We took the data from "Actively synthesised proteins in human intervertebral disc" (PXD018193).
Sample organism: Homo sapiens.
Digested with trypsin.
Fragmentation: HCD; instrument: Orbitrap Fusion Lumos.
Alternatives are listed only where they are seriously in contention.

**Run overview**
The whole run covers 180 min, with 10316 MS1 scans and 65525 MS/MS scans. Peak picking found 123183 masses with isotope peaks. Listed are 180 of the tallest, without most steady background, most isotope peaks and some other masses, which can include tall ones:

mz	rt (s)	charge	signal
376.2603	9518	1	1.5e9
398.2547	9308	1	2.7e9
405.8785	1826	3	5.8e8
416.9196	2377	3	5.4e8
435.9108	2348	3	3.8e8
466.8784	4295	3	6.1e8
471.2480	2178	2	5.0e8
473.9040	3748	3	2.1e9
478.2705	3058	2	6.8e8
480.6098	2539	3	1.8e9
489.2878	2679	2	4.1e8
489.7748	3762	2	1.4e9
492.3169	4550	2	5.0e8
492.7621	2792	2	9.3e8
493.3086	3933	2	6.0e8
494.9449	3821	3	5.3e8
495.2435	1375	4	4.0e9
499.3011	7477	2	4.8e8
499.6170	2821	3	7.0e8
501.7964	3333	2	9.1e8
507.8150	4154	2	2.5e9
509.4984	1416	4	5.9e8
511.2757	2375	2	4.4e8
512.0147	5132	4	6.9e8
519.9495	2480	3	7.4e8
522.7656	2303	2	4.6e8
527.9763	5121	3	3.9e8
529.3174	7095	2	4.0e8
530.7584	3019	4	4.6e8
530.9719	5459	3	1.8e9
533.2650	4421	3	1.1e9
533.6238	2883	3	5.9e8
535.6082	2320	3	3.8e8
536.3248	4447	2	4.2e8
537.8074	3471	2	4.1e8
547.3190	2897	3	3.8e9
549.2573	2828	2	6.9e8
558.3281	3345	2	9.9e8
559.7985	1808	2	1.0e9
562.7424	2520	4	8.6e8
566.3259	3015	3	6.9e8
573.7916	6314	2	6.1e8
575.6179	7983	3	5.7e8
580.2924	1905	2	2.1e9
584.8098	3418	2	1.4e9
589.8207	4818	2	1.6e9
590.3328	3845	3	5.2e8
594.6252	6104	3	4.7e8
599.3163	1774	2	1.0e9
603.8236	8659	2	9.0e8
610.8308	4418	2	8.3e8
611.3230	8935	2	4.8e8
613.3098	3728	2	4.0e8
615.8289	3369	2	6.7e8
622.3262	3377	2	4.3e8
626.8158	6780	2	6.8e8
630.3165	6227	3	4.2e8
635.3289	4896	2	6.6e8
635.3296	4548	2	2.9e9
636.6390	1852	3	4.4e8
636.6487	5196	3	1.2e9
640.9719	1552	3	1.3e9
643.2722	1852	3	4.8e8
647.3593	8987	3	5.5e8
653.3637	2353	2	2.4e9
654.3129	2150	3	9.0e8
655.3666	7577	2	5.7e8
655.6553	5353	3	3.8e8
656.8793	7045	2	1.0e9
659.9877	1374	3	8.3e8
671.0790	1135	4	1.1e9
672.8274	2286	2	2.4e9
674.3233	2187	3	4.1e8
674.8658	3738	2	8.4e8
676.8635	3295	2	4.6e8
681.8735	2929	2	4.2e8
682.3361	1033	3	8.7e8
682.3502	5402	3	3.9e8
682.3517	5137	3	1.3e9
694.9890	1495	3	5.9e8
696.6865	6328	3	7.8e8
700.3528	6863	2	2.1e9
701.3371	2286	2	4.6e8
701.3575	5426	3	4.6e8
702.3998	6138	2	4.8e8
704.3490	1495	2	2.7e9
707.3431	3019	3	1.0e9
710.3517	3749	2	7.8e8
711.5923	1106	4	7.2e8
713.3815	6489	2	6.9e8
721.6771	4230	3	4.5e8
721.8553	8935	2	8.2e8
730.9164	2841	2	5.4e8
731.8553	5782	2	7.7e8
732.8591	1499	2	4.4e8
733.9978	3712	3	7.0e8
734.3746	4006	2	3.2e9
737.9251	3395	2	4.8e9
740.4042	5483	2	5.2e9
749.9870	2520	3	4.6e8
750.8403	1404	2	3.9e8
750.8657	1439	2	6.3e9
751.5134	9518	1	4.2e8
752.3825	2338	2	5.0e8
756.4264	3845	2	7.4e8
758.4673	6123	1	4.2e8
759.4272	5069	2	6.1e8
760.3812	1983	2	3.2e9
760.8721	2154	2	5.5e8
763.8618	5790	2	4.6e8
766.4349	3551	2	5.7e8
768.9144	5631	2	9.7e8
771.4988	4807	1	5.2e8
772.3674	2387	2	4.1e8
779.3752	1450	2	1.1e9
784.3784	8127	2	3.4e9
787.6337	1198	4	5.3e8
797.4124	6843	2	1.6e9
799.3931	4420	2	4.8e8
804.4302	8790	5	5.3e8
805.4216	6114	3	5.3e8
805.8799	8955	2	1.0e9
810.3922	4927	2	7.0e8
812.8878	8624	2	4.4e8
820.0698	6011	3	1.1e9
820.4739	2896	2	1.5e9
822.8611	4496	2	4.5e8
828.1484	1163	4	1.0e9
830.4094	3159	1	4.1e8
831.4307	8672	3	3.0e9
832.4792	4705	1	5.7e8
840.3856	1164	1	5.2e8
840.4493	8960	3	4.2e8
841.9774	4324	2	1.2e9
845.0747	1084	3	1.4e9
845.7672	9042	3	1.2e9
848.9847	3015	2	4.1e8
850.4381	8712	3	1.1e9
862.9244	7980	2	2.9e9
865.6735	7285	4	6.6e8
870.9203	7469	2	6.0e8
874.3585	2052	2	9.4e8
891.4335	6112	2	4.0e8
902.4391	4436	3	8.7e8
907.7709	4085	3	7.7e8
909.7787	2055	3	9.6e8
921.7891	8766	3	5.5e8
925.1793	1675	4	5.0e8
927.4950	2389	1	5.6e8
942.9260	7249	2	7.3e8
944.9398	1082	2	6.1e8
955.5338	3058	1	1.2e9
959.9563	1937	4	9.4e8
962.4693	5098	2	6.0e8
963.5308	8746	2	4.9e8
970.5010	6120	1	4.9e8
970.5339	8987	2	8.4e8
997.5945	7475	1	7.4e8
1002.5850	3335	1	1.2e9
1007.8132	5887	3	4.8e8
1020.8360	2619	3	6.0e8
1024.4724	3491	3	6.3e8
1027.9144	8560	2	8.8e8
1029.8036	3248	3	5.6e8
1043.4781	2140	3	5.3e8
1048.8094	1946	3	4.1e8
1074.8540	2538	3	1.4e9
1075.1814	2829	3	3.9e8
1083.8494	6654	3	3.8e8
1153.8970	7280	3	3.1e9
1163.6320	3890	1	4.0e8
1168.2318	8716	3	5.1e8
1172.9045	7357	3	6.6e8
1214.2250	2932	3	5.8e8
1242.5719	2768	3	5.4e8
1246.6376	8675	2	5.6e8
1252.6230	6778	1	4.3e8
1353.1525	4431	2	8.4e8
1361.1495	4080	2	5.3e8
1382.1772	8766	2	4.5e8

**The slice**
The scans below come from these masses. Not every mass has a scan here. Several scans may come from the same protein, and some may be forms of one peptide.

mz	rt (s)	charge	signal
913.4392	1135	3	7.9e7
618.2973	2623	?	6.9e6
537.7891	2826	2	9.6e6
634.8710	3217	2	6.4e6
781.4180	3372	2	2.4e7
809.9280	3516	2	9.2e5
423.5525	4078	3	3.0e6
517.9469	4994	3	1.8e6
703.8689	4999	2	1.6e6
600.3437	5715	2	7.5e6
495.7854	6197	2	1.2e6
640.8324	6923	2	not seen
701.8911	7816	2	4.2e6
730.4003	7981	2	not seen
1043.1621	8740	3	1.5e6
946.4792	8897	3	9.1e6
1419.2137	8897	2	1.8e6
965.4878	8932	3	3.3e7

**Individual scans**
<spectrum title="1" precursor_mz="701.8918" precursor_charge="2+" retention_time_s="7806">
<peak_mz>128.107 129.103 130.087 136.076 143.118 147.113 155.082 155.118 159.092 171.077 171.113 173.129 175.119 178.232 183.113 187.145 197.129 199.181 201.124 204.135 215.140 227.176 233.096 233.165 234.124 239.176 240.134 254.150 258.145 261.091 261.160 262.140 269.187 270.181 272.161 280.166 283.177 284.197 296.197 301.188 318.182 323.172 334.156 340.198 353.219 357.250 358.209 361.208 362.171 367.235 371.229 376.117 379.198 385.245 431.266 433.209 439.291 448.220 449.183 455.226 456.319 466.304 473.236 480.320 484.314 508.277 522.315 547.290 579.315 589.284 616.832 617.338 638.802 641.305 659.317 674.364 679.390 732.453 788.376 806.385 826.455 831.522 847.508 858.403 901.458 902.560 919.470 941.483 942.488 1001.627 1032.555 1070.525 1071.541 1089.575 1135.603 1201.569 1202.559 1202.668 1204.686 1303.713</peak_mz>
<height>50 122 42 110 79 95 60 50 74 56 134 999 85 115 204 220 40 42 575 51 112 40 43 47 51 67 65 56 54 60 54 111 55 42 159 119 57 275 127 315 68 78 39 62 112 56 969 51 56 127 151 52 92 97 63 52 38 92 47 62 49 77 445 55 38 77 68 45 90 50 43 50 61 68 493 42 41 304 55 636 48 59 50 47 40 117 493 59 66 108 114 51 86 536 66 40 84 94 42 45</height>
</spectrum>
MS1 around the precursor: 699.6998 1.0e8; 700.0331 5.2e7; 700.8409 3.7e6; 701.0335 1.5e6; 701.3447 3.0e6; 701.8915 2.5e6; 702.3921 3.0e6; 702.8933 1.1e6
Match: VTIGLLFWDGPGK
Match probability: 0.99
From: Inter-alpha-trypsin inhibitor heavy chain H4 (ITIH4, Q3T052, Bos taurus), a common contaminant
Peak identities: 147.113 is y_1 +K, 204.135 is y_2 +G, 301.188 is y_3 +P, 358.209 is y_4 +G, 473.236 is y_5 +D, 659.317 is y_6 +W, 806.385 is y_7 +F, 919.470 is y_8 +L, 1032.555 is y_9 +L, 1089.575 is y_10 +G, 1202.668 is y_11 +I, 1303.713 is y_12 +T, 201.124 is b_2 +VT, 371.229 is b_4 +IG, 484.314 is b_5 +L, 129.103 is y_1-18, 130.087 is y_1-17, 283.177 is y_3-18, 340.198 is y_4-18, 455.226 is y_5-18, 641.305 is y_6-18, 788.376 is y_7-18, 901.458 is y_8-18, 183.113 is b_2-18, 296.197 is b_3-18, 353.219 is b_4-18, 466.304 is b_5-18, 173.129 is a_2, 456.319 is a_5, 143.118 is int. IG-28, 155.082 is int. GP, 171.113 is int. IG, 187.145 is int. TI-28, 197.129 is int. TI-18, 199.181 is int. LL-28, 215.140 is int. TI, 227.176 is int. LL, 233.165 is int. LF-28, 254.150 is int. TIG-18, 261.160 is int. LF, 272.161 is int. TIG, 284.197 is int. IGL, 334.156 is int. FW, 385.245 is int. TIGL, 431.266 is int. GLLF, 449.183 is int. FWD, 159.092 is immonium W

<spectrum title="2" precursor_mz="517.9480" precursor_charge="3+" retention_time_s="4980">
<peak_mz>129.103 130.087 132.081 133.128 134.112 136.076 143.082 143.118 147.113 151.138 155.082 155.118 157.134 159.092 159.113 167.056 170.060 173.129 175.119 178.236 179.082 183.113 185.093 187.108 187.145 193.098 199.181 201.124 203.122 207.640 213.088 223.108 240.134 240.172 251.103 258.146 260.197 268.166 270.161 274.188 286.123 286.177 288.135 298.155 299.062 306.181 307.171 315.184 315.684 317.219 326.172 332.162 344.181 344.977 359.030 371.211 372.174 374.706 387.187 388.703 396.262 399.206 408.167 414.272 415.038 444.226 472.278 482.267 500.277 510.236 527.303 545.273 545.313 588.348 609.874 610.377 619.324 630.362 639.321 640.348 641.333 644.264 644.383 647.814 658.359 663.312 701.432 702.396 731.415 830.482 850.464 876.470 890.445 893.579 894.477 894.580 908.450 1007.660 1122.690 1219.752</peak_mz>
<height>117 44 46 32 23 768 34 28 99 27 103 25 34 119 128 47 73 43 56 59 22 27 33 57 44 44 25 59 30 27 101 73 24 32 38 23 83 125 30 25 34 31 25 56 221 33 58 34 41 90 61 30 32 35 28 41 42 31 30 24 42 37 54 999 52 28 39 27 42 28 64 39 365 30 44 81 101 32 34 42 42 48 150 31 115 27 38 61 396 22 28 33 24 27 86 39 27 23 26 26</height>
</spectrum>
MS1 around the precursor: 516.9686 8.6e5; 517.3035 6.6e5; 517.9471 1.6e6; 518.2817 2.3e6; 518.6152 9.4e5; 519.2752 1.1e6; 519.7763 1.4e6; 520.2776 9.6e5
Match: WKETLYSVMPGLK
Match probability: 0.99
From: Inter-alpha-trypsin inhibitor heavy chain H4 (ITIH4, Q3T052, Bos taurus), a common contaminant
Peak identities: 147.113 is y_1 +K, 260.197 is y_2 +L, 317.219 is y_3 +G, 159.113 is y_3^2, 414.272 is y_4 +P, 207.640 is y_4^2, 545.313 is y_5 +M, 644.383 is y_6 +V, 731.415 is y_7 +S, 894.477 is y_8 +Y, 619.324 is y_11^2 +ETL, 315.184 is b_2 +WK, 444.226 is b_3 +E, 545.273 is b_4 +T, 658.359 is b_5 +L, 908.450 is b_7 +YS, 129.103 is y_1-18, 130.087 is y_1-17, 396.262 is y_4-18, 876.470 is y_8-18, 298.155 is b_2-17, 640.348 is b_5-18, 641.333 is b_5-17, 890.445 is b_7-18, 630.362 is a_5, 155.082 is int. PG, 187.108 is int. SV, 223.108 is int. YS-28, 240.134 is int. KE-18, 251.103 is int. YS, 258.146 is int. KE, 268.166 is int. PGL, 286.123 is int. MPG, 326.172 is int. ETL-18, 344.181 is int. ETL, 399.206 is int. MPGL, 472.278 is int. KETL, 136.076 is immonium Y, 159.092 is immonium W

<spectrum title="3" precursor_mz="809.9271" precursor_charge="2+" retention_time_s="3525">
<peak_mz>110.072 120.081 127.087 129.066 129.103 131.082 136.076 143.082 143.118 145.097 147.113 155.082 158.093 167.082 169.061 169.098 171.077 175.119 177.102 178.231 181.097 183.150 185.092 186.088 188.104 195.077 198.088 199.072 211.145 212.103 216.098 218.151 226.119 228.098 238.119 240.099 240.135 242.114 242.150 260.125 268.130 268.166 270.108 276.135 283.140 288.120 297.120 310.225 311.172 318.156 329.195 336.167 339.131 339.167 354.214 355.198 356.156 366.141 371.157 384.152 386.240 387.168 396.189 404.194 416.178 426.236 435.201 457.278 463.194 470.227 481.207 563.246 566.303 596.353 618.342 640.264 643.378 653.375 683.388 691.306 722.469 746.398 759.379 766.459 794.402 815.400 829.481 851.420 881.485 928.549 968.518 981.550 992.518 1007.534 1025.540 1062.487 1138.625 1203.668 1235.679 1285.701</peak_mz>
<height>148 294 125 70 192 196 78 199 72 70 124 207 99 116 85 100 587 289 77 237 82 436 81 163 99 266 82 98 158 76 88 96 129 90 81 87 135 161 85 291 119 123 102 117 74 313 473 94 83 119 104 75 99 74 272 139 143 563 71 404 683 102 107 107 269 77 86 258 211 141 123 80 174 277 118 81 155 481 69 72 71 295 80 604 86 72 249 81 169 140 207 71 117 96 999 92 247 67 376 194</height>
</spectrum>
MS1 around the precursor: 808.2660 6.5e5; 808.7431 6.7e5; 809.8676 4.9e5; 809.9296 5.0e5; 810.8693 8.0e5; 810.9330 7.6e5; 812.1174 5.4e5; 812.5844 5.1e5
Match: [+57.0215]-TEQFQVSVSVAPAAK
Match probability: 0.70
From: Inter-alpha-trypsin inhibitor heavy chain H4 (ITIH4, Q3T052, Bos taurus), a common contaminant, if the peptide is right
Peak identities: 147.113 is y_1 +K, 218.151 is y_2 +A, 386.240 is y_4 +PA, 457.278 is y_5 +A, 643.378 is y_7 +SV, 829.481 is y_9 +SV, 928.549 is y_10 +V, 1203.668 is y_12 +FQ, 288.120 is b_2 +[+57.0215]-TE, 416.178 is b_3 +Q, 563.246 is b_4 +F, 691.306 is b_5 +Q, 129.103 is y_1-18, 270.108 is b_2-18, 131.082 is a_1, 260.125 is a_2, 120.081 is immonium F

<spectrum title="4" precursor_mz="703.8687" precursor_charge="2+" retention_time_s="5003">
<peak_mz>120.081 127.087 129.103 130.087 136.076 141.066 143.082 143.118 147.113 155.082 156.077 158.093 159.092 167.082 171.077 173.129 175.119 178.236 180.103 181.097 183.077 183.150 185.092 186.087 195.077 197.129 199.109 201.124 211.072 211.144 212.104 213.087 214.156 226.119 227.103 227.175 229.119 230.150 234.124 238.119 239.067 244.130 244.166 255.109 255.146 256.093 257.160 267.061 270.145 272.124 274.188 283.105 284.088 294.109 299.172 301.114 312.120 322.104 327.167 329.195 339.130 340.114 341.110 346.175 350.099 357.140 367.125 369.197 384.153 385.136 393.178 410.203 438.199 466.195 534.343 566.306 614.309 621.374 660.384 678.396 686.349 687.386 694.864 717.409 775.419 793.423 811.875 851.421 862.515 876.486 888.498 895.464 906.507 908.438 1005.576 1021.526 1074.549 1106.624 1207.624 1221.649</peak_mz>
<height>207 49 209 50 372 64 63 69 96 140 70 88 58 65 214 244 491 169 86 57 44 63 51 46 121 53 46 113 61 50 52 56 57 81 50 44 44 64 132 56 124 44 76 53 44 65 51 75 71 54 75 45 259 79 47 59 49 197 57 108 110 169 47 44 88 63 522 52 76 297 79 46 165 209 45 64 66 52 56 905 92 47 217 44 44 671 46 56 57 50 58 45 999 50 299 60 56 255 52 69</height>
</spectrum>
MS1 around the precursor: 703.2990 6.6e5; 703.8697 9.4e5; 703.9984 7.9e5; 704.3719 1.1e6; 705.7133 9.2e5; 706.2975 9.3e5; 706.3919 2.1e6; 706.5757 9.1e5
Match: [+57.0215]-QDTVIDGSFIVR
Match probability: 0.75
From: Inter-alpha-trypsin inhibitor heavy chain H4 (ITIH4, Q3T052, Bos taurus), a common contaminant, if the peptide is right
Peak identities: 175.119 is y_1 +R, 274.188 is y_2 +V, 534.343 is y_4 +FI, 621.374 is y_5 +S, 678.396 is y_6 +G, 793.423 is y_7 +D, 906.507 is y_8 +I, 1005.576 is y_9 +V, 1106.624 is y_10 +T, 1221.649 is y_11 +D, 186.087 is b_1 +[+57.0215]-Q, 301.114 is b_2 +D, 257.160 is y_2-17, 660.384 is y_6-18, 775.419 is y_7-18, 888.498 is y_8-18, 283.105 is b_2-18, 284.088 is b_2-17, 384.153 is b_3-18, 385.136 is b_3-17, 158.093 is a_1, 694.864 is precursor-18^2, 173.129 is int. TV-28, 201.124 is int. TV, 229.119 is int. ID, 120.081 is immonium F

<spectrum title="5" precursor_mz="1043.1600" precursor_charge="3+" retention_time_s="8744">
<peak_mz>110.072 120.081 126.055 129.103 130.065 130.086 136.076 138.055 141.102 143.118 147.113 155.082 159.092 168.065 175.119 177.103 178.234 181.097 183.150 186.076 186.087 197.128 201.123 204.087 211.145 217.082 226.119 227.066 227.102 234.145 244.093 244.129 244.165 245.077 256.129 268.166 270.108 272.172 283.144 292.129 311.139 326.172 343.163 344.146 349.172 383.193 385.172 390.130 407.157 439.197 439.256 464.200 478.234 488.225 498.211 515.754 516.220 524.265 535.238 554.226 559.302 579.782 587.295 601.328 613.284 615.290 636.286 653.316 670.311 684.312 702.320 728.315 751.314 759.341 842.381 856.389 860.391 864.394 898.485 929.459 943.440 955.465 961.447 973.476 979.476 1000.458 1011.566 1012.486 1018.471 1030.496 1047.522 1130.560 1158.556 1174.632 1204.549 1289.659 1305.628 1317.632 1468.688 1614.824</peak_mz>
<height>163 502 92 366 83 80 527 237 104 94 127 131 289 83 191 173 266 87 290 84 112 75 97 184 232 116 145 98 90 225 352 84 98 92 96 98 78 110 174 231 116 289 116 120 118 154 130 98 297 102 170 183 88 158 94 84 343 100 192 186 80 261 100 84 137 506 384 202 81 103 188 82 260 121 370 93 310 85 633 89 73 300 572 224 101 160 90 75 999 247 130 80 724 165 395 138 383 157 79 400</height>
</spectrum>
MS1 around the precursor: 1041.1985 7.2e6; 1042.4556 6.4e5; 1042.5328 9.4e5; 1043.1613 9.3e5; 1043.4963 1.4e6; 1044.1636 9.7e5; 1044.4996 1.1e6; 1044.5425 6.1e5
Match: [+57.0215]-FSSHVSGTLGQFYQDVLWGPLDTADDSK
Match probability: 0.70
From: Inter-alpha-trypsin inhibitor heavy chain H4 (ITIH4, Q3T052, Bos taurus), a common contaminant, if the peptide is right
Peak identities: 147.113 is y_1 +K, 234.145 is y_2 +S, 349.172 is y_3 +D, 464.200 is y_4 +D, 535.238 is y_5 +A, 636.286 is y_6 +T, 751.314 is y_7 +D, 864.394 is y_8 +L, 961.447 is y_9 +P, 1018.471 is y_10 +G, 1204.549 is y_11 +W, 1317.632 is y_12 +L, 292.129 is b_2 +[+57.0215]-FS, 516.220 is b_4 +SH, 615.290 is b_5 +V, 702.320 is b_6 +S, 759.341 is b_7 +G, 860.391 is b_8 +T, 973.476 is b_9 +L, 1030.496 is b_10 +G, 515.754 is b_10^2, 1158.556 is b_11 +Q, 579.782 is b_11^2, 1305.628 is b_12 +F, 653.316 is b_12^2, 1468.688 is b_13 +Y, 856.389 is b_15^2 +QD, 129.103 is y_1-18, 130.086 is y_1-17, 943.440 is y_9-18, 1000.458 is y_10-18, 498.211 is b_4-18, 684.312 is b_6-18, 842.381 is b_8-18, 955.465 is b_9-18, 478.234 is b_9-18^2, 1012.486 is b_10-18, 177.103 is a_1, 488.225 is a_4, 587.295 is a_5, 1130.560 is a_11, 155.082 is int. GP, 183.150 is int. PL-28, 186.087 is int. GQ, 211.145 is int. PL, 217.082 is int. DT, 226.119 is int. VSG-18, 244.093 is int. QD, 244.129 is int. VSG, 268.166 is int. GPL, 283.144 is int. FY-28, 311.139 is int. FY, 326.172 is int. PLD, 343.163 is int. QDV, 383.193 is int. GPLD, 407.157 is int. YQD, 439.197 is int. QFY, 554.226 is int. FYQD, 613.284 is int. PLDTAD, 110.072 is immonium H, 120.081 is immonium F, 136.076 is immonium Y, 159.092 is immonium W

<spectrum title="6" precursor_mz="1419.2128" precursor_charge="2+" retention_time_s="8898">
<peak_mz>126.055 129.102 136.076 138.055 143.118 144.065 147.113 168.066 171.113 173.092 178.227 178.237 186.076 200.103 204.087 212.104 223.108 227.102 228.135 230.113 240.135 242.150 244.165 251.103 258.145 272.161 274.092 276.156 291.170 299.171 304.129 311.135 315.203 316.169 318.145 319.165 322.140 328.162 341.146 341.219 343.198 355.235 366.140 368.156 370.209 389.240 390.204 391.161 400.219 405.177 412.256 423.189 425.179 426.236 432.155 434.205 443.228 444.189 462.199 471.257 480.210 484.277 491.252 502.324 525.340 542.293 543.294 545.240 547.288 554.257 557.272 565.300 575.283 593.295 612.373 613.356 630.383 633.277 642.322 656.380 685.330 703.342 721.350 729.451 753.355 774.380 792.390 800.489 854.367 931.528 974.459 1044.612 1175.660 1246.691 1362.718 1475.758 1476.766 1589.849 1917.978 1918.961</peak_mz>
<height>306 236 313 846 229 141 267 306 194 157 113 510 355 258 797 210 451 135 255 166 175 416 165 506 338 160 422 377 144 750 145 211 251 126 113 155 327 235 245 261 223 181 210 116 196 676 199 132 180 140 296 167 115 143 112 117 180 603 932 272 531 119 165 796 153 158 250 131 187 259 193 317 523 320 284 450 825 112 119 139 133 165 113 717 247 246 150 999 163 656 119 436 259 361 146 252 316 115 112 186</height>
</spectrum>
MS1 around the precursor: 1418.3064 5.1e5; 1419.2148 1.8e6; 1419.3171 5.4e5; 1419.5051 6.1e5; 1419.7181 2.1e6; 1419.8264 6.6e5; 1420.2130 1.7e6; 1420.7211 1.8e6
Match: SYATGIQAQGGTNINDAMLMAVQLLEK
Match probability: 0.99
From: Inter-alpha-trypsin inhibitor heavy chain H4 (ITIH4, Q3T052, Bos taurus), a common contaminant
Peak identities: 147.113 is y_1 +K, 276.156 is y_2 +E, 389.240 is y_3 +L, 502.324 is y_4 +L, 630.383 is y_5 +Q, 729.451 is y_6 +V, 800.489 is y_7 +A, 931.528 is y_8 +M, 1044.612 is y_9 +L, 1175.660 is y_10 +M, 1246.691 is y_11 +A, 1475.758 is y_13 +ND, 1917.978 is y_18, 251.103 is b_2 +SY, 322.140 is b_3 +A, 423.189 is b_4 +T, 480.210 is b_5 +G, 593.295 is b_6 +I, 721.350 is b_7 +Q, 792.390 is b_8 +A, 129.102 is y_1-18, 258.145 is y_2-18, 612.373 is y_5-18, 613.356 is y_5-17, 304.129 is b_3-18, 405.177 is b_4-18, 462.199 is b_5-18, 575.283 is b_6-18, 703.342 is b_7-18, 774.380 is b_8-18, 223.108 is a_2, 565.300 is a_6, 143.118 is int. GI-28, 171.113 is int. GI, 173.092 is int. AT, 200.103 is int. QA, 212.104 is int. ATG-18, 228.135 is int. NI, 230.113 is int. ATG, 242.150 is int. IQ, 272.161 is int. TGI, 299.171 is int. GIQ, 316.169 is int. AML, 328.162 is int. QAQ, 341.219 is int. VQL, 343.198 is int. ATGI, 355.235 is int. QLL, 370.209 is int. GIQA, 400.219 is int. TGIQ, 412.256 is int. AVQL, 432.155 is int. NDAM, 443.228 is int. TNIN, 484.277 is int. QLLE, 136.076 is immonium Y, 1476.766 is y_13 13C

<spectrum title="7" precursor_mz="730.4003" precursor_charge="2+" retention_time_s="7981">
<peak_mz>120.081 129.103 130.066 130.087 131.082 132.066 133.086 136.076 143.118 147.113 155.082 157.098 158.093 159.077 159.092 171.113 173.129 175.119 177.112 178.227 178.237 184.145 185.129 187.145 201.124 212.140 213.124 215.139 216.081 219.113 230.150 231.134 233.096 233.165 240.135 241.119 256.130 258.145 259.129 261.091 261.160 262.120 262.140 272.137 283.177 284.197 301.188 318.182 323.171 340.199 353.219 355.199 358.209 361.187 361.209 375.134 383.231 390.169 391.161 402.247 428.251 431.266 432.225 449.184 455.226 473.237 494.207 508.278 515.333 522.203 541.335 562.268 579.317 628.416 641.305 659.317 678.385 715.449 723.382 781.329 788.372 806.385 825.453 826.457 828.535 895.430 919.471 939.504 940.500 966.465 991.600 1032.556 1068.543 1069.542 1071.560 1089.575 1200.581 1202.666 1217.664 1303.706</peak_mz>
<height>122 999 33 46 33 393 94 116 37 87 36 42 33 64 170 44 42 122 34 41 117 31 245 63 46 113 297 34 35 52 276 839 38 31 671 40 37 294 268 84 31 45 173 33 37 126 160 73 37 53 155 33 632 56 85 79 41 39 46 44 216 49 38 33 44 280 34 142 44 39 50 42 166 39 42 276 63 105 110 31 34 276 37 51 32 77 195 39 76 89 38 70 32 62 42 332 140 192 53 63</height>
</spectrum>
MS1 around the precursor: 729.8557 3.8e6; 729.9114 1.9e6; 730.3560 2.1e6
Against scan 1, the neutral mass is about 57.02 Da heavier. The peaks in common include that scan's y_5, y_6, y_7, y_8, y_9, y_10, y_11 and y_12. Moved by the same mass: that scan's b_2 to 258.145, b_4 to 428.251, b_5 to 541.335.
Match: [+57.0215]-VTIGLLFWDGPGK
Match probability: 0.90
From: Inter-alpha-trypsin inhibitor heavy chain H4 (ITIH4, Q3T052, Bos taurus), a common contaminant
Peak identities: 147.113 is y_1 +K, 301.188 is y_3 +PG, 358.209 is y_4 +G, 473.237 is y_5 +D, 659.317 is y_6 +W, 806.385 is y_7 +F, 919.471 is y_8 +L, 1032.556 is y_9 +L, 1089.575 is y_10 +G, 1202.666 is y_11 +I, 1303.706 is y_12 +T, 157.098 is b_1 +[+57.0215]-V, 258.145 is b_2 +T, 428.251 is b_4 +IG, 541.335 is b_5 +L, 130.087 is y_1-17, 283.177 is y_3-18, 340.199 is y_4-18, 455.226 is y_5-18, 641.305 is y_6-18, 788.372 is y_7-18, 1071.560 is y_10-18, 240.135 is b_2-18, 353.219 is b_3-18, 129.103 is a_1, 230.150 is a_2, 143.118 is int. IG-28, 155.082 is int. GP, 171.113 is int. IG, 187.145 is int. TI-28, 215.139 is int. TI, 233.165 is int. LF-28, 261.160 is int. LF, 284.197 is int. IGL, 431.266 is int. GLLF, 449.184 is int. FWD, 562.268 is int. LFWD, 120.081 is immonium F, 159.092 is immonium W

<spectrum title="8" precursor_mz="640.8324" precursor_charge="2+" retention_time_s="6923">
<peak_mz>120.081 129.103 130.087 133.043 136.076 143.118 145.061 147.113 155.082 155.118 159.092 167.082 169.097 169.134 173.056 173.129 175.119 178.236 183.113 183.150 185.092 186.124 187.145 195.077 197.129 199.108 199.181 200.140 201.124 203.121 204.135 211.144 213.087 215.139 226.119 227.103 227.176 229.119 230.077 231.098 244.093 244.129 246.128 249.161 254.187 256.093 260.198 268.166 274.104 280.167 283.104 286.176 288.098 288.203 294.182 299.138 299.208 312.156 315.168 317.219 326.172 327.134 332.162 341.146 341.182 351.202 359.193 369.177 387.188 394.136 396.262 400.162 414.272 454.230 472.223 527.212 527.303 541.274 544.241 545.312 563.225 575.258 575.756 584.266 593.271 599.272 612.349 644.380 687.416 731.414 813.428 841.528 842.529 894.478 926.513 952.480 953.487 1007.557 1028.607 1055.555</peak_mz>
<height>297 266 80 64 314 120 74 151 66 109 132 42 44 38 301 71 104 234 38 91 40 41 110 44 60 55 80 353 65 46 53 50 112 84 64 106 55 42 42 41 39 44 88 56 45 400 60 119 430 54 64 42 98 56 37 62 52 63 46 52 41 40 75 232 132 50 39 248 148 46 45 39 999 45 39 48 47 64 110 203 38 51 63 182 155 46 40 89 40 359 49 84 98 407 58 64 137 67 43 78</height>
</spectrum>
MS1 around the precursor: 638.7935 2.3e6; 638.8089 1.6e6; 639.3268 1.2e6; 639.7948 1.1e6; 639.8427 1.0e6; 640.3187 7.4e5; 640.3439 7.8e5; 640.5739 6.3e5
Against scan 2, the neutral mass is about 271.17 Da lighter. The peaks in common include scan 2's y_1, y_2, y_3, y_4, y_5, y_6, y_7 and y_8. Moved by the same mass: scan 2's b_3 to 173.056 (b_1 here), b_4 to 274.104 (b_2 here), b_5 to 387.188 (b_3 here).
Match: [+43.0058]-ETLYSVMPGLK
Match probability: 0.90
From: Inter-alpha-trypsin inhibitor heavy chain H4 (ITIH4, Q3T052, Bos taurus), a common contaminant
Peak identities: 147.113 is y_1 +K, 260.198 is y_2 +L, 317.219 is y_3 +G, 414.272 is y_4 +P, 545.312 is y_5 +M, 644.380 is y_6 +V, 731.414 is y_7 +S, 894.478 is y_8 +Y, 1007.557 is y_9 +L, 173.056 is b_1 +[+43.0058]-E, 274.104 is b_2 +T, 387.188 is b_3 +L, 129.103 is y_1-18, 130.087 is y_1-17, 299.208 is y_3-18, 396.262 is y_4-18, 256.093 is b_2-18, 369.177 is b_3-18, 145.061 is a_1, 359.193 is a_3, 155.082 is int. PG, 187.145 is int. TL-28, 197.129 is int. TL-18, 215.139 is int. TL, 268.166 is int. PGL, 136.076 is immonium Y

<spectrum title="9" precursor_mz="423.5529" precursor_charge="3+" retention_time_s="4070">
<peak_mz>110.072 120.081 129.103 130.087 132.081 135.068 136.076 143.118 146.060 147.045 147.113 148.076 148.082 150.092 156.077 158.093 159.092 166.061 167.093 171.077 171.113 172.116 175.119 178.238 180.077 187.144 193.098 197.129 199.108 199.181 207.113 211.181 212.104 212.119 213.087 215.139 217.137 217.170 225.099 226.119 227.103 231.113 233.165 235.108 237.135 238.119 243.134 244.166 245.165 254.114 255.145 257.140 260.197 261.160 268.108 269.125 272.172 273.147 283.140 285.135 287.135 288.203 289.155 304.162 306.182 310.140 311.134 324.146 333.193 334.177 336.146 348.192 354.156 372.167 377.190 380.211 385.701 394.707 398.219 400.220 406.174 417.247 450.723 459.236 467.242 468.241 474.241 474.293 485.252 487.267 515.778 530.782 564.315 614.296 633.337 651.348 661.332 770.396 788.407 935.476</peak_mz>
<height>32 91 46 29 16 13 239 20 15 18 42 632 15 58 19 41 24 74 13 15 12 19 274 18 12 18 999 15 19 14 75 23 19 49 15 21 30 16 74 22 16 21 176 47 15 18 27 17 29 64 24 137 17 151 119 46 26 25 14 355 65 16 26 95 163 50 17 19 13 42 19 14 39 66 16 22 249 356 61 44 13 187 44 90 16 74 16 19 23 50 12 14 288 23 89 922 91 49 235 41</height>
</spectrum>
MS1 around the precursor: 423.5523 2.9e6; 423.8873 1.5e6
Match: [+57.0215]-YIFHSFIER
Match probability: 0.65
From: Inter-alpha-trypsin inhibitor heavy chain H4 (ITIH4, Q3T052, Bos taurus), a common contaminant, if the peptide is right
Peak identities: 175.119 is y_1 +R, 304.162 is y_2 +E, 417.247 is y_3 +I, 564.315 is y_4 +F, 651.348 is y_5 +S, 788.407 is y_6 +H, 394.707 is y_6^2, 935.476 is y_7 +F, 468.241 is y_7^2, 334.177 is b_2 +[+57.0215]-YI, 158.093 is y_1-17, 287.135 is y_2-17, 400.220 is y_3-17, 633.337 is y_5-18, 770.396 is y_6-18, 385.701 is y_6-18^2, 459.236 is y_7-18^2, 515.778 is y_8-18^2, 474.241 is b_7-18^2, 193.098 is a_1, 306.182 is a_2, 207.113 is int. SF-28, 215.139 is int. IE-28, 225.099 is int. HS, 233.165 is int. IF-28, 235.108 is int. SF, 243.134 is int. IE, 257.140 is int. FH-28, 261.160 is int. IF, 285.135 is int. FH, 348.192 is int. SFI, 354.156 is int. FHS-18, 372.167 is int. FHS, 398.219 is int. IFH, 485.252 is int. IFHS, 110.072 is immonium H, 120.081 is immonium F, 136.076 is immonium Y

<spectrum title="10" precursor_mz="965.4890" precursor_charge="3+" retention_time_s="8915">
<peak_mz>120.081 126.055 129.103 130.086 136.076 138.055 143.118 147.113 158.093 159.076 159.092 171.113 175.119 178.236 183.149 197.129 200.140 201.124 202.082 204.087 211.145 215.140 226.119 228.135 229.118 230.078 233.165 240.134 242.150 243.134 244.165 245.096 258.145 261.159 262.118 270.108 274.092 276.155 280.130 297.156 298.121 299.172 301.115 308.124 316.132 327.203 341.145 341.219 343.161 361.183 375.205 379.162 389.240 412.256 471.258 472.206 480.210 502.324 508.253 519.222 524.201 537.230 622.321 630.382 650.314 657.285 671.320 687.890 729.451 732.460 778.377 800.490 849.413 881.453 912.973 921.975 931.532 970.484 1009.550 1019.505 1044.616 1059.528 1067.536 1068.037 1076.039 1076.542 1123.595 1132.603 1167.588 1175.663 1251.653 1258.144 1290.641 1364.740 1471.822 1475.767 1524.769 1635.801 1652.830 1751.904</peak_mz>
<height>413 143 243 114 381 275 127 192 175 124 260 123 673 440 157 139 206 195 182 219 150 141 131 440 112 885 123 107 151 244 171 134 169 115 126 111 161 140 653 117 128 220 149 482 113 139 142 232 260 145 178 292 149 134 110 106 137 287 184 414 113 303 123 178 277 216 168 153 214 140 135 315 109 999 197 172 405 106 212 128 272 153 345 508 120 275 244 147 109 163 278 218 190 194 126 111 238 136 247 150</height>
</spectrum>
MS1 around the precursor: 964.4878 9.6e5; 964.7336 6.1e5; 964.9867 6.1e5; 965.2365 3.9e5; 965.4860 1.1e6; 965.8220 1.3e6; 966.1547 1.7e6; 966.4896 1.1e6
Compared with scan 6, the neutral mass is about 57.03 Da heavier. Shared peaks include that scan's y_4, y_5, y_6, y_7, y_8, y_9, y_10 and y_13. Shifted by that mass: scan 6's b_6 to 650.314, b_7 to 778.377, b_8 to 849.413.
Match: [+57.0215]-SYATGIQAQGGTNINDAMLMAVQLLEK
Match probability: 0.75
From: Inter-alpha-trypsin inhibitor heavy chain H4 (ITIH4, Q3T052, Bos taurus), a common contaminant, if the peptide is right
Peak identities: 147.113 is y_1 +K, 276.155 is y_2 +E, 389.240 is y_3 +L, 502.324 is y_4 +L, 630.382 is y_5 +Q, 729.451 is y_6 +V, 800.490 is y_7 +A, 931.532 is y_8 +M, 1044.616 is y_9 +L, 1175.663 is y_10 +M, 1475.767 is y_13 +NDA, 308.124 is b_2 +[+57.0215]-SY, 379.162 is b_3 +A, 480.210 is b_4 +T, 537.230 is b_5 +G, 650.314 is b_6 +I, 778.377 is b_7 +Q, 849.413 is b_8 +A, 129.103 is y_1-18, 130.086 is y_1-17, 258.145 is y_2-18, 921.975 is y_17-18^2, 519.222 is b_5-18, 280.130 is a_2, 622.321 is a_6, 299.172 is int. GIQ, 301.115 is int. NDA, 341.219 is int. VQL, 343.161 is int. IND, 412.256 is int. AVQL, 136.076 is immonium Y

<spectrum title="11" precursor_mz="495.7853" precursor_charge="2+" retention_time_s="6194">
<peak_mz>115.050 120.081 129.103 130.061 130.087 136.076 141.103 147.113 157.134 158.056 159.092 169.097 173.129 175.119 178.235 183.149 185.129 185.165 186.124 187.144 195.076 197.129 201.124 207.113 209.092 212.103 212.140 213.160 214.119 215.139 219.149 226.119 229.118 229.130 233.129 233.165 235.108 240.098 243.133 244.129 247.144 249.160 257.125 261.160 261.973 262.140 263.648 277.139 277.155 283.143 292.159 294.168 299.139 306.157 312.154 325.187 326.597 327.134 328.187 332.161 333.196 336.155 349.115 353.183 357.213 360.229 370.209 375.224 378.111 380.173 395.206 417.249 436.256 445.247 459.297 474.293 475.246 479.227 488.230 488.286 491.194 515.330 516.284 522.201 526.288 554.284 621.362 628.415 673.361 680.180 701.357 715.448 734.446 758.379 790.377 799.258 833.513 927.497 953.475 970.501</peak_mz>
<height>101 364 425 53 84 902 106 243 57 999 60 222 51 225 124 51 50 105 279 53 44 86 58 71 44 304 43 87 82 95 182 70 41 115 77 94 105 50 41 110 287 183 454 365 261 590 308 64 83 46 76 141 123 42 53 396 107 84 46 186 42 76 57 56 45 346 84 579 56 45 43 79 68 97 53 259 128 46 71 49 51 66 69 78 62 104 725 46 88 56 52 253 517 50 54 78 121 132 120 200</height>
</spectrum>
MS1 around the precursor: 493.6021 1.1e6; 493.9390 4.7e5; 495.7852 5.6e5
Match: [+43.0058]-NVIFVIDK
Match probability: 0.90
From: Inter-alpha-trypsin inhibitor heavy chain H4 (ITIH4, Q3T052, Bos taurus), a common contaminant
Peak identities: 147.113 is y_1 +K, 262.140 is y_2 +D, 375.224 is y_3 +I, 474.293 is y_4 +V, 621.362 is y_5 +F, 734.446 is y_6 +I, 833.513 is y_7 +V, 158.056 is b_1 +[+43.0058]-N, 257.125 is b_2 +V, 370.209 is b_3 +I, 129.103 is y_1-18, 130.087 is y_1-17, 244.129 is y_2-18, 357.213 is y_3-18, 240.098 is b_2-17, 353.183 is b_3-17, 130.061 is a_1, 229.130 is a_2, 328.187 is int. VID, 360.229 is int. VIF, 459.297 is int. VIFV, 120.081 is immonium F

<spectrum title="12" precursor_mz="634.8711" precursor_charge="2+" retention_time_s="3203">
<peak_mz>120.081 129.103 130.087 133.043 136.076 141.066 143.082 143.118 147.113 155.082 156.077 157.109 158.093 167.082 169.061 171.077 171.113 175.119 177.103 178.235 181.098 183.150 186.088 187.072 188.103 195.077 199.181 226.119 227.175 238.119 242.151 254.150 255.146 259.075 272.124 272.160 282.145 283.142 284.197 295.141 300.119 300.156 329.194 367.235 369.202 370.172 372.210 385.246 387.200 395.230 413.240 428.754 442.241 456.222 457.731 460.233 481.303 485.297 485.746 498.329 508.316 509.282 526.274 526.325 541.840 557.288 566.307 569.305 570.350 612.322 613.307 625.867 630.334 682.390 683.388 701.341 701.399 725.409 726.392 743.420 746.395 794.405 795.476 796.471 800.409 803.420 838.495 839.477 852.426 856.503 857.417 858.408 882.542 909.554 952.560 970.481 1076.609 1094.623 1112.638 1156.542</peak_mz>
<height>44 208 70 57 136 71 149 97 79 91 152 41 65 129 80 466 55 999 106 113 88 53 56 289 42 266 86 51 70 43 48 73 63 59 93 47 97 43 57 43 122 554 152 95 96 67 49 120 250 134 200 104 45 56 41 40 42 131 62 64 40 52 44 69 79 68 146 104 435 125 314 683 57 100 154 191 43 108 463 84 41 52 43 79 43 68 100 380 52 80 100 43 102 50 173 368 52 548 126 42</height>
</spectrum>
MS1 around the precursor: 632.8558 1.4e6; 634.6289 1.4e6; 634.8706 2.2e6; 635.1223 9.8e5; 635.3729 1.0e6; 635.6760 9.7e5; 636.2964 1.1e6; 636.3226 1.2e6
Match: EGLLLLSRPDR
Match probability: 0.99
From: Inter-alpha-trypsin inhibitor heavy chain H4 (ITIH4, Q3T052, Bos taurus), a common contaminant
Peak identities: 175.119 is y_1 +R, 387.200 is y_3 +PD, 630.334 is y_5 +SR, 743.420 is y_6 +L, 372.210 is y_6^2, 856.503 is y_7 +L, 428.754 is y_7^2, 485.297 is y_8^2 +L, 541.840 is y_9^2 +L, 570.350 is y_10^2 +G, 187.072 is b_2 +EG, 300.156 is b_3 +L, 413.240 is b_4 +L, 526.325 is b_5 +L, 882.542 is b_8 +LSR, 1094.623 is b_10 +PD, 157.109 is y_1-18, 158.093 is y_1-17, 370.172 is y_3-17, 526.274 is y_4-17, 612.322 is y_5-18, 613.307 is y_5-17, 725.409 is y_6-18, 726.392 is y_6-17, 838.495 is y_7-18, 839.477 is y_7-17, 952.560 is y_8-17, 169.061 is b_2-18, 282.145 is b_3-18, 395.230 is b_4-18, 508.316 is b_5-18, 1076.609 is b_10-18, 272.160 is a_3, 385.246 is a_4, 498.329 is a_5, 625.867 is precursor-18^2, 143.118 is int. GL-28, 171.113 is int. GL, 199.181 is int. LL-28, 227.175 is int. LL, 284.197 is int. GLL, 456.222 is int. SRPD

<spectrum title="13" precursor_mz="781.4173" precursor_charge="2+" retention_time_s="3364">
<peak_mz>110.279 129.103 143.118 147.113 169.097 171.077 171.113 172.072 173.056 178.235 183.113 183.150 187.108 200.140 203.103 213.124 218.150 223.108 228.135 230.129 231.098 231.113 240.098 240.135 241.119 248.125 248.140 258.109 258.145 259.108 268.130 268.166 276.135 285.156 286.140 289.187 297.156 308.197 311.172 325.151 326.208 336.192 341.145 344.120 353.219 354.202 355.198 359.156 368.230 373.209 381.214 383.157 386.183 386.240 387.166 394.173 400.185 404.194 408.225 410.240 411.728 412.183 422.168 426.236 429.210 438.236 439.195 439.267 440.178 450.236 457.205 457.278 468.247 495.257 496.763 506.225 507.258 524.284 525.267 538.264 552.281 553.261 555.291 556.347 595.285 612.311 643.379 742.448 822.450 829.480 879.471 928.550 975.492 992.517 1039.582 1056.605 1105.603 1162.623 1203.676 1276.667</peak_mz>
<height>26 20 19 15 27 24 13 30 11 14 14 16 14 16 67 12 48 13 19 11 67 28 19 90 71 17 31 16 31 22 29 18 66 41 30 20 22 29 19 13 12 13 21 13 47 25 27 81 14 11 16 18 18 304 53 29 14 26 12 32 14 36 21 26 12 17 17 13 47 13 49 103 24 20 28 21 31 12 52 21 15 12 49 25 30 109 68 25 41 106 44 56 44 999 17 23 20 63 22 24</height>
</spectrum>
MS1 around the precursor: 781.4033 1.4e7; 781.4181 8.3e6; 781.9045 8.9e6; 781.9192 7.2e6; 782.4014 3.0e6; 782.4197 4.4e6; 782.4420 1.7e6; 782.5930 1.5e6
Match: TEQFQVSVSVAPAAK
Match probability: 0.99
From: Inter-alpha-trypsin inhibitor heavy chain H4 (ITIH4, Q3T052, Bos taurus), a common contaminant
Peak identities: 147.113 is y_1 +K, 218.150 is y_2 +A, 289.187 is y_3 +A, 386.240 is y_4 +P, 457.278 is y_5 +A, 556.347 is y_6 +V, 643.379 is y_7 +S, 742.448 is y_8 +V, 829.480 is y_9 +S, 928.550 is y_10 +V, 1056.605 is y_11 +Q, 1203.676 is y_12 +F, 231.098 is b_2 +TE, 359.156 is b_3 +Q, 506.225 is b_4 +F, 129.103 is y_1-18, 200.140 is y_2-18, 368.230 is y_4-18, 1039.582 is y_11-17, 341.145 is b_3-18, 203.103 is a_2, 240.135 is int. APA, 258.145 is int. SVA, 268.166 is int. VAP, 311.172 is int. APAA, 355.198 is int. SVAP, 373.209 is int. VSVS, 404.194 is int. QFQ

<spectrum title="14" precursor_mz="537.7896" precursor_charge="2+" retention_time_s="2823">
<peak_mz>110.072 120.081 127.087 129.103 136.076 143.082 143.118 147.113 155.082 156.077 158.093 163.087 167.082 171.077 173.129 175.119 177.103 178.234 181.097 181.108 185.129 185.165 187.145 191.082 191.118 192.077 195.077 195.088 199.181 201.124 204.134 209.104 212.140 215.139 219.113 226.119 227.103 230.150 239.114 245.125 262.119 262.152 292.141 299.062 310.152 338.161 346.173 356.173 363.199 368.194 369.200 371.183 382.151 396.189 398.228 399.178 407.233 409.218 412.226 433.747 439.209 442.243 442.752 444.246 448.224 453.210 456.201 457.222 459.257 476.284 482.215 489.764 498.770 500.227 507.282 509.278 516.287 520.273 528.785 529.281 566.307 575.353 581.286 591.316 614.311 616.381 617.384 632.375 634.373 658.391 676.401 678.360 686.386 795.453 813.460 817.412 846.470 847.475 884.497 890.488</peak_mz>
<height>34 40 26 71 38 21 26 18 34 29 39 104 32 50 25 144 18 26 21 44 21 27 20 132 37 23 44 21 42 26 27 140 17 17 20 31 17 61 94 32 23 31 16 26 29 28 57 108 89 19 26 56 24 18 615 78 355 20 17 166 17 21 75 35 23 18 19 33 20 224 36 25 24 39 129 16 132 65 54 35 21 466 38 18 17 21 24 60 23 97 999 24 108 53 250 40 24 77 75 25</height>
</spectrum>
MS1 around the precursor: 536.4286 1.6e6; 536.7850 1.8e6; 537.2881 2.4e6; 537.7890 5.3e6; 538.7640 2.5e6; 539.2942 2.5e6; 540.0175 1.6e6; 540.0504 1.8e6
Match: [+43.0058]-FAHTVITSR
Match probability: 0.90
From: Inter-alpha-trypsin inhibitor heavy chain H4 (ITIH4, Q3T052, Bos taurus), a common contaminant
Peak identities: 175.119 is y_1 +R, 262.152 is y_2 +S, 363.199 is y_3 +T, 476.284 is y_4 +I, 575.353 is y_5 +V, 676.401 is y_6 +T, 813.460 is y_7 +H, 407.233 is y_7^2, 884.497 is y_8 +A, 442.752 is y_8^2, 191.082 is b_1 +[+43.0058]-F, 262.119 is b_2 +A, 399.178 is b_3 +H, 500.227 is b_4 +T, 158.093 is y_1-17, 245.125 is y_2-17, 346.173 is y_3-17, 459.257 is y_4-17, 658.391 is y_6-18, 795.453 is y_7-18, 398.228 is y_7-18^2, 433.747 is y_8-18^2, 482.215 is b_4-18, 581.286 is b_5-18, 163.087 is a_1, 371.183 is a_3, 528.785 is precursor-18^2, 529.281 is precursor-17^2, 173.129 is int. TV-28, 181.108 is int. AH-28, 187.145 is int. IT-28, 201.124 is int. TV, 209.104 is int. AH, 215.139 is int. IT, 239.114 is int. HT, 292.141 is int. AHT-18, 310.152 is int. AHT, 409.218 is int. AHTV, 110.072 is immonium H, 120.081 is immonium F

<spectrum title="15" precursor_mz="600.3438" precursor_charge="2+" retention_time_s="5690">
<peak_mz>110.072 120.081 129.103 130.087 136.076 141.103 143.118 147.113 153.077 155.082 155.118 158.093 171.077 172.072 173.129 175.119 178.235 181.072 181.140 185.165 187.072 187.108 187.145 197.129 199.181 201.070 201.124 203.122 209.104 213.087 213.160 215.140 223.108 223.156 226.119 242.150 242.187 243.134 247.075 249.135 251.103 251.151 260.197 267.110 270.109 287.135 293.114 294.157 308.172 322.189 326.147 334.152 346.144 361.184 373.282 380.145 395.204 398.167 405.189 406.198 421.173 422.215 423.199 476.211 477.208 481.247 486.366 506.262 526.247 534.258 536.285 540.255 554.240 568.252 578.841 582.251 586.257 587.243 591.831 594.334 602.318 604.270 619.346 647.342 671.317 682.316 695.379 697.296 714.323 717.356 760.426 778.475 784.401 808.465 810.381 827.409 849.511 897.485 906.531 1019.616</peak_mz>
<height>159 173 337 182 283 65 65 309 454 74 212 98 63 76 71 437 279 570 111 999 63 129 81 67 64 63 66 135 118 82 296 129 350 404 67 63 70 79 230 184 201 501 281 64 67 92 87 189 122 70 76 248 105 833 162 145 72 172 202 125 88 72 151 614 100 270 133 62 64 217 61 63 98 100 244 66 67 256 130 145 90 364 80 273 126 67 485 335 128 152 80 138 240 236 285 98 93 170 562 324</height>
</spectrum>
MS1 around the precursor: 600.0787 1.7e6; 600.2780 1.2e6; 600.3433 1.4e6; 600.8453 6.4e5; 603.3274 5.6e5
Match: [+43.0058]-HLGAYELLLK
Match probability: 0.90
From: Inter-alpha-trypsin inhibitor heavy chain H4 (ITIH4, Q3T052, Bos taurus), a common contaminant
Peak identities: 147.113 is y_1 +K, 260.197 is y_2 +L, 373.282 is y_3 +L, 486.366 is y_4 +L, 778.475 is y_6 +YE, 849.511 is y_7 +A, 906.531 is y_8 +G, 1019.616 is y_9 +L, 181.072 is b_1 +[+43.0058]-H, 294.157 is b_2 +L, 422.215 is b_4 +GA, 714.323 is b_6 +YE, 827.409 is b_7 +L, 129.103 is y_1-18, 130.087 is y_1-17, 242.187 is y_2-18, 153.077 is a_1, 591.831 is precursor-17^2, 242.150 is int. LGA, 406.198 is int. YEL, 421.173 is int. GAYE, 110.072 is immonium H, 136.076 is immonium Y

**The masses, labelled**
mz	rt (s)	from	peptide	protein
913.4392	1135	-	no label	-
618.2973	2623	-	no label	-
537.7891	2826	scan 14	[+43.0058]-FAHTVITSR	ITIH4 of Bos taurus, a contaminant
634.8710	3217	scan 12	EGLLLLSRPDR	ITIH4 of Bos taurus, a contaminant
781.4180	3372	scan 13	TEQFQVSVSVAPAAK	ITIH4 of Bos taurus, a contaminant
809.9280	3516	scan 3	[+57.0215]-TEQFQVSVSVAPAAK (uncertain)	ITIH4 of Bos taurus, a contaminant, if the peptide is right
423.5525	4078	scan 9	[+57.0215]-YIFHSFIER (uncertain)	ITIH4 of Bos taurus, a contaminant, if the peptide is right
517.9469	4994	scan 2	WKETLYSVMPGLK	ITIH4 of Bos taurus, a contaminant
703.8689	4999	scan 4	[+57.0215]-QDTVIDGSFIVR (uncertain)	ITIH4 of Bos taurus, a contaminant, if the peptide is right
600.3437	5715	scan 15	[+43.0058]-HLGAYELLLK	ITIH4 of Bos taurus, a contaminant
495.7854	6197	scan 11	[+43.0058]-NVIFVIDK	ITIH4 of Bos taurus, a contaminant
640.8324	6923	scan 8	[+43.0058]-ETLYSVMPGLK	ITIH4 of Bos taurus, a contaminant
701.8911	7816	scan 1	VTIGLLFWDGPGK	ITIH4 of Bos taurus, a contaminant
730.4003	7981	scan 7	[+57.0215]-VTIGLLFWDGPGK	ITIH4 of Bos taurus, a contaminant
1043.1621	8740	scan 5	[+57.0215]-FSSHVSGTLGQFYQDVLWGPLDTADDSK (uncertain)	ITIH4 of Bos taurus, a contaminant, if the peptide is right
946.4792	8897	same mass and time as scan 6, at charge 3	SYATGIQAQGGTNINDAMLMAVQLLEK	ITIH4 of Bos taurus, a contaminant
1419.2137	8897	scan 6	SYATGIQAQGGTNINDAMLMAVQLLEK	ITIH4 of Bos taurus, a contaminant
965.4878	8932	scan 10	[+57.0215]-SYATGIQAQGGTNINDAMLMAVQLLEK (uncertain)	ITIH4 of Bos taurus, a contaminant, if the peptide is right

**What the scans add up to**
- Scans 1, 2, 6, 7, 8, 11, 12, 13, 14 and 15: 9 peptides of Inter-alpha-trypsin inhibitor heavy chain H4 (ITIH4, Q3T052, Bos taurus), a common contaminant. These scans cover residues 49-57, 126-140, 154-163, 275-282, 340-366, 800-812 and 818-841 of its 916 residues. Scans 3, 4, 5, 9 and 10 may belong here too.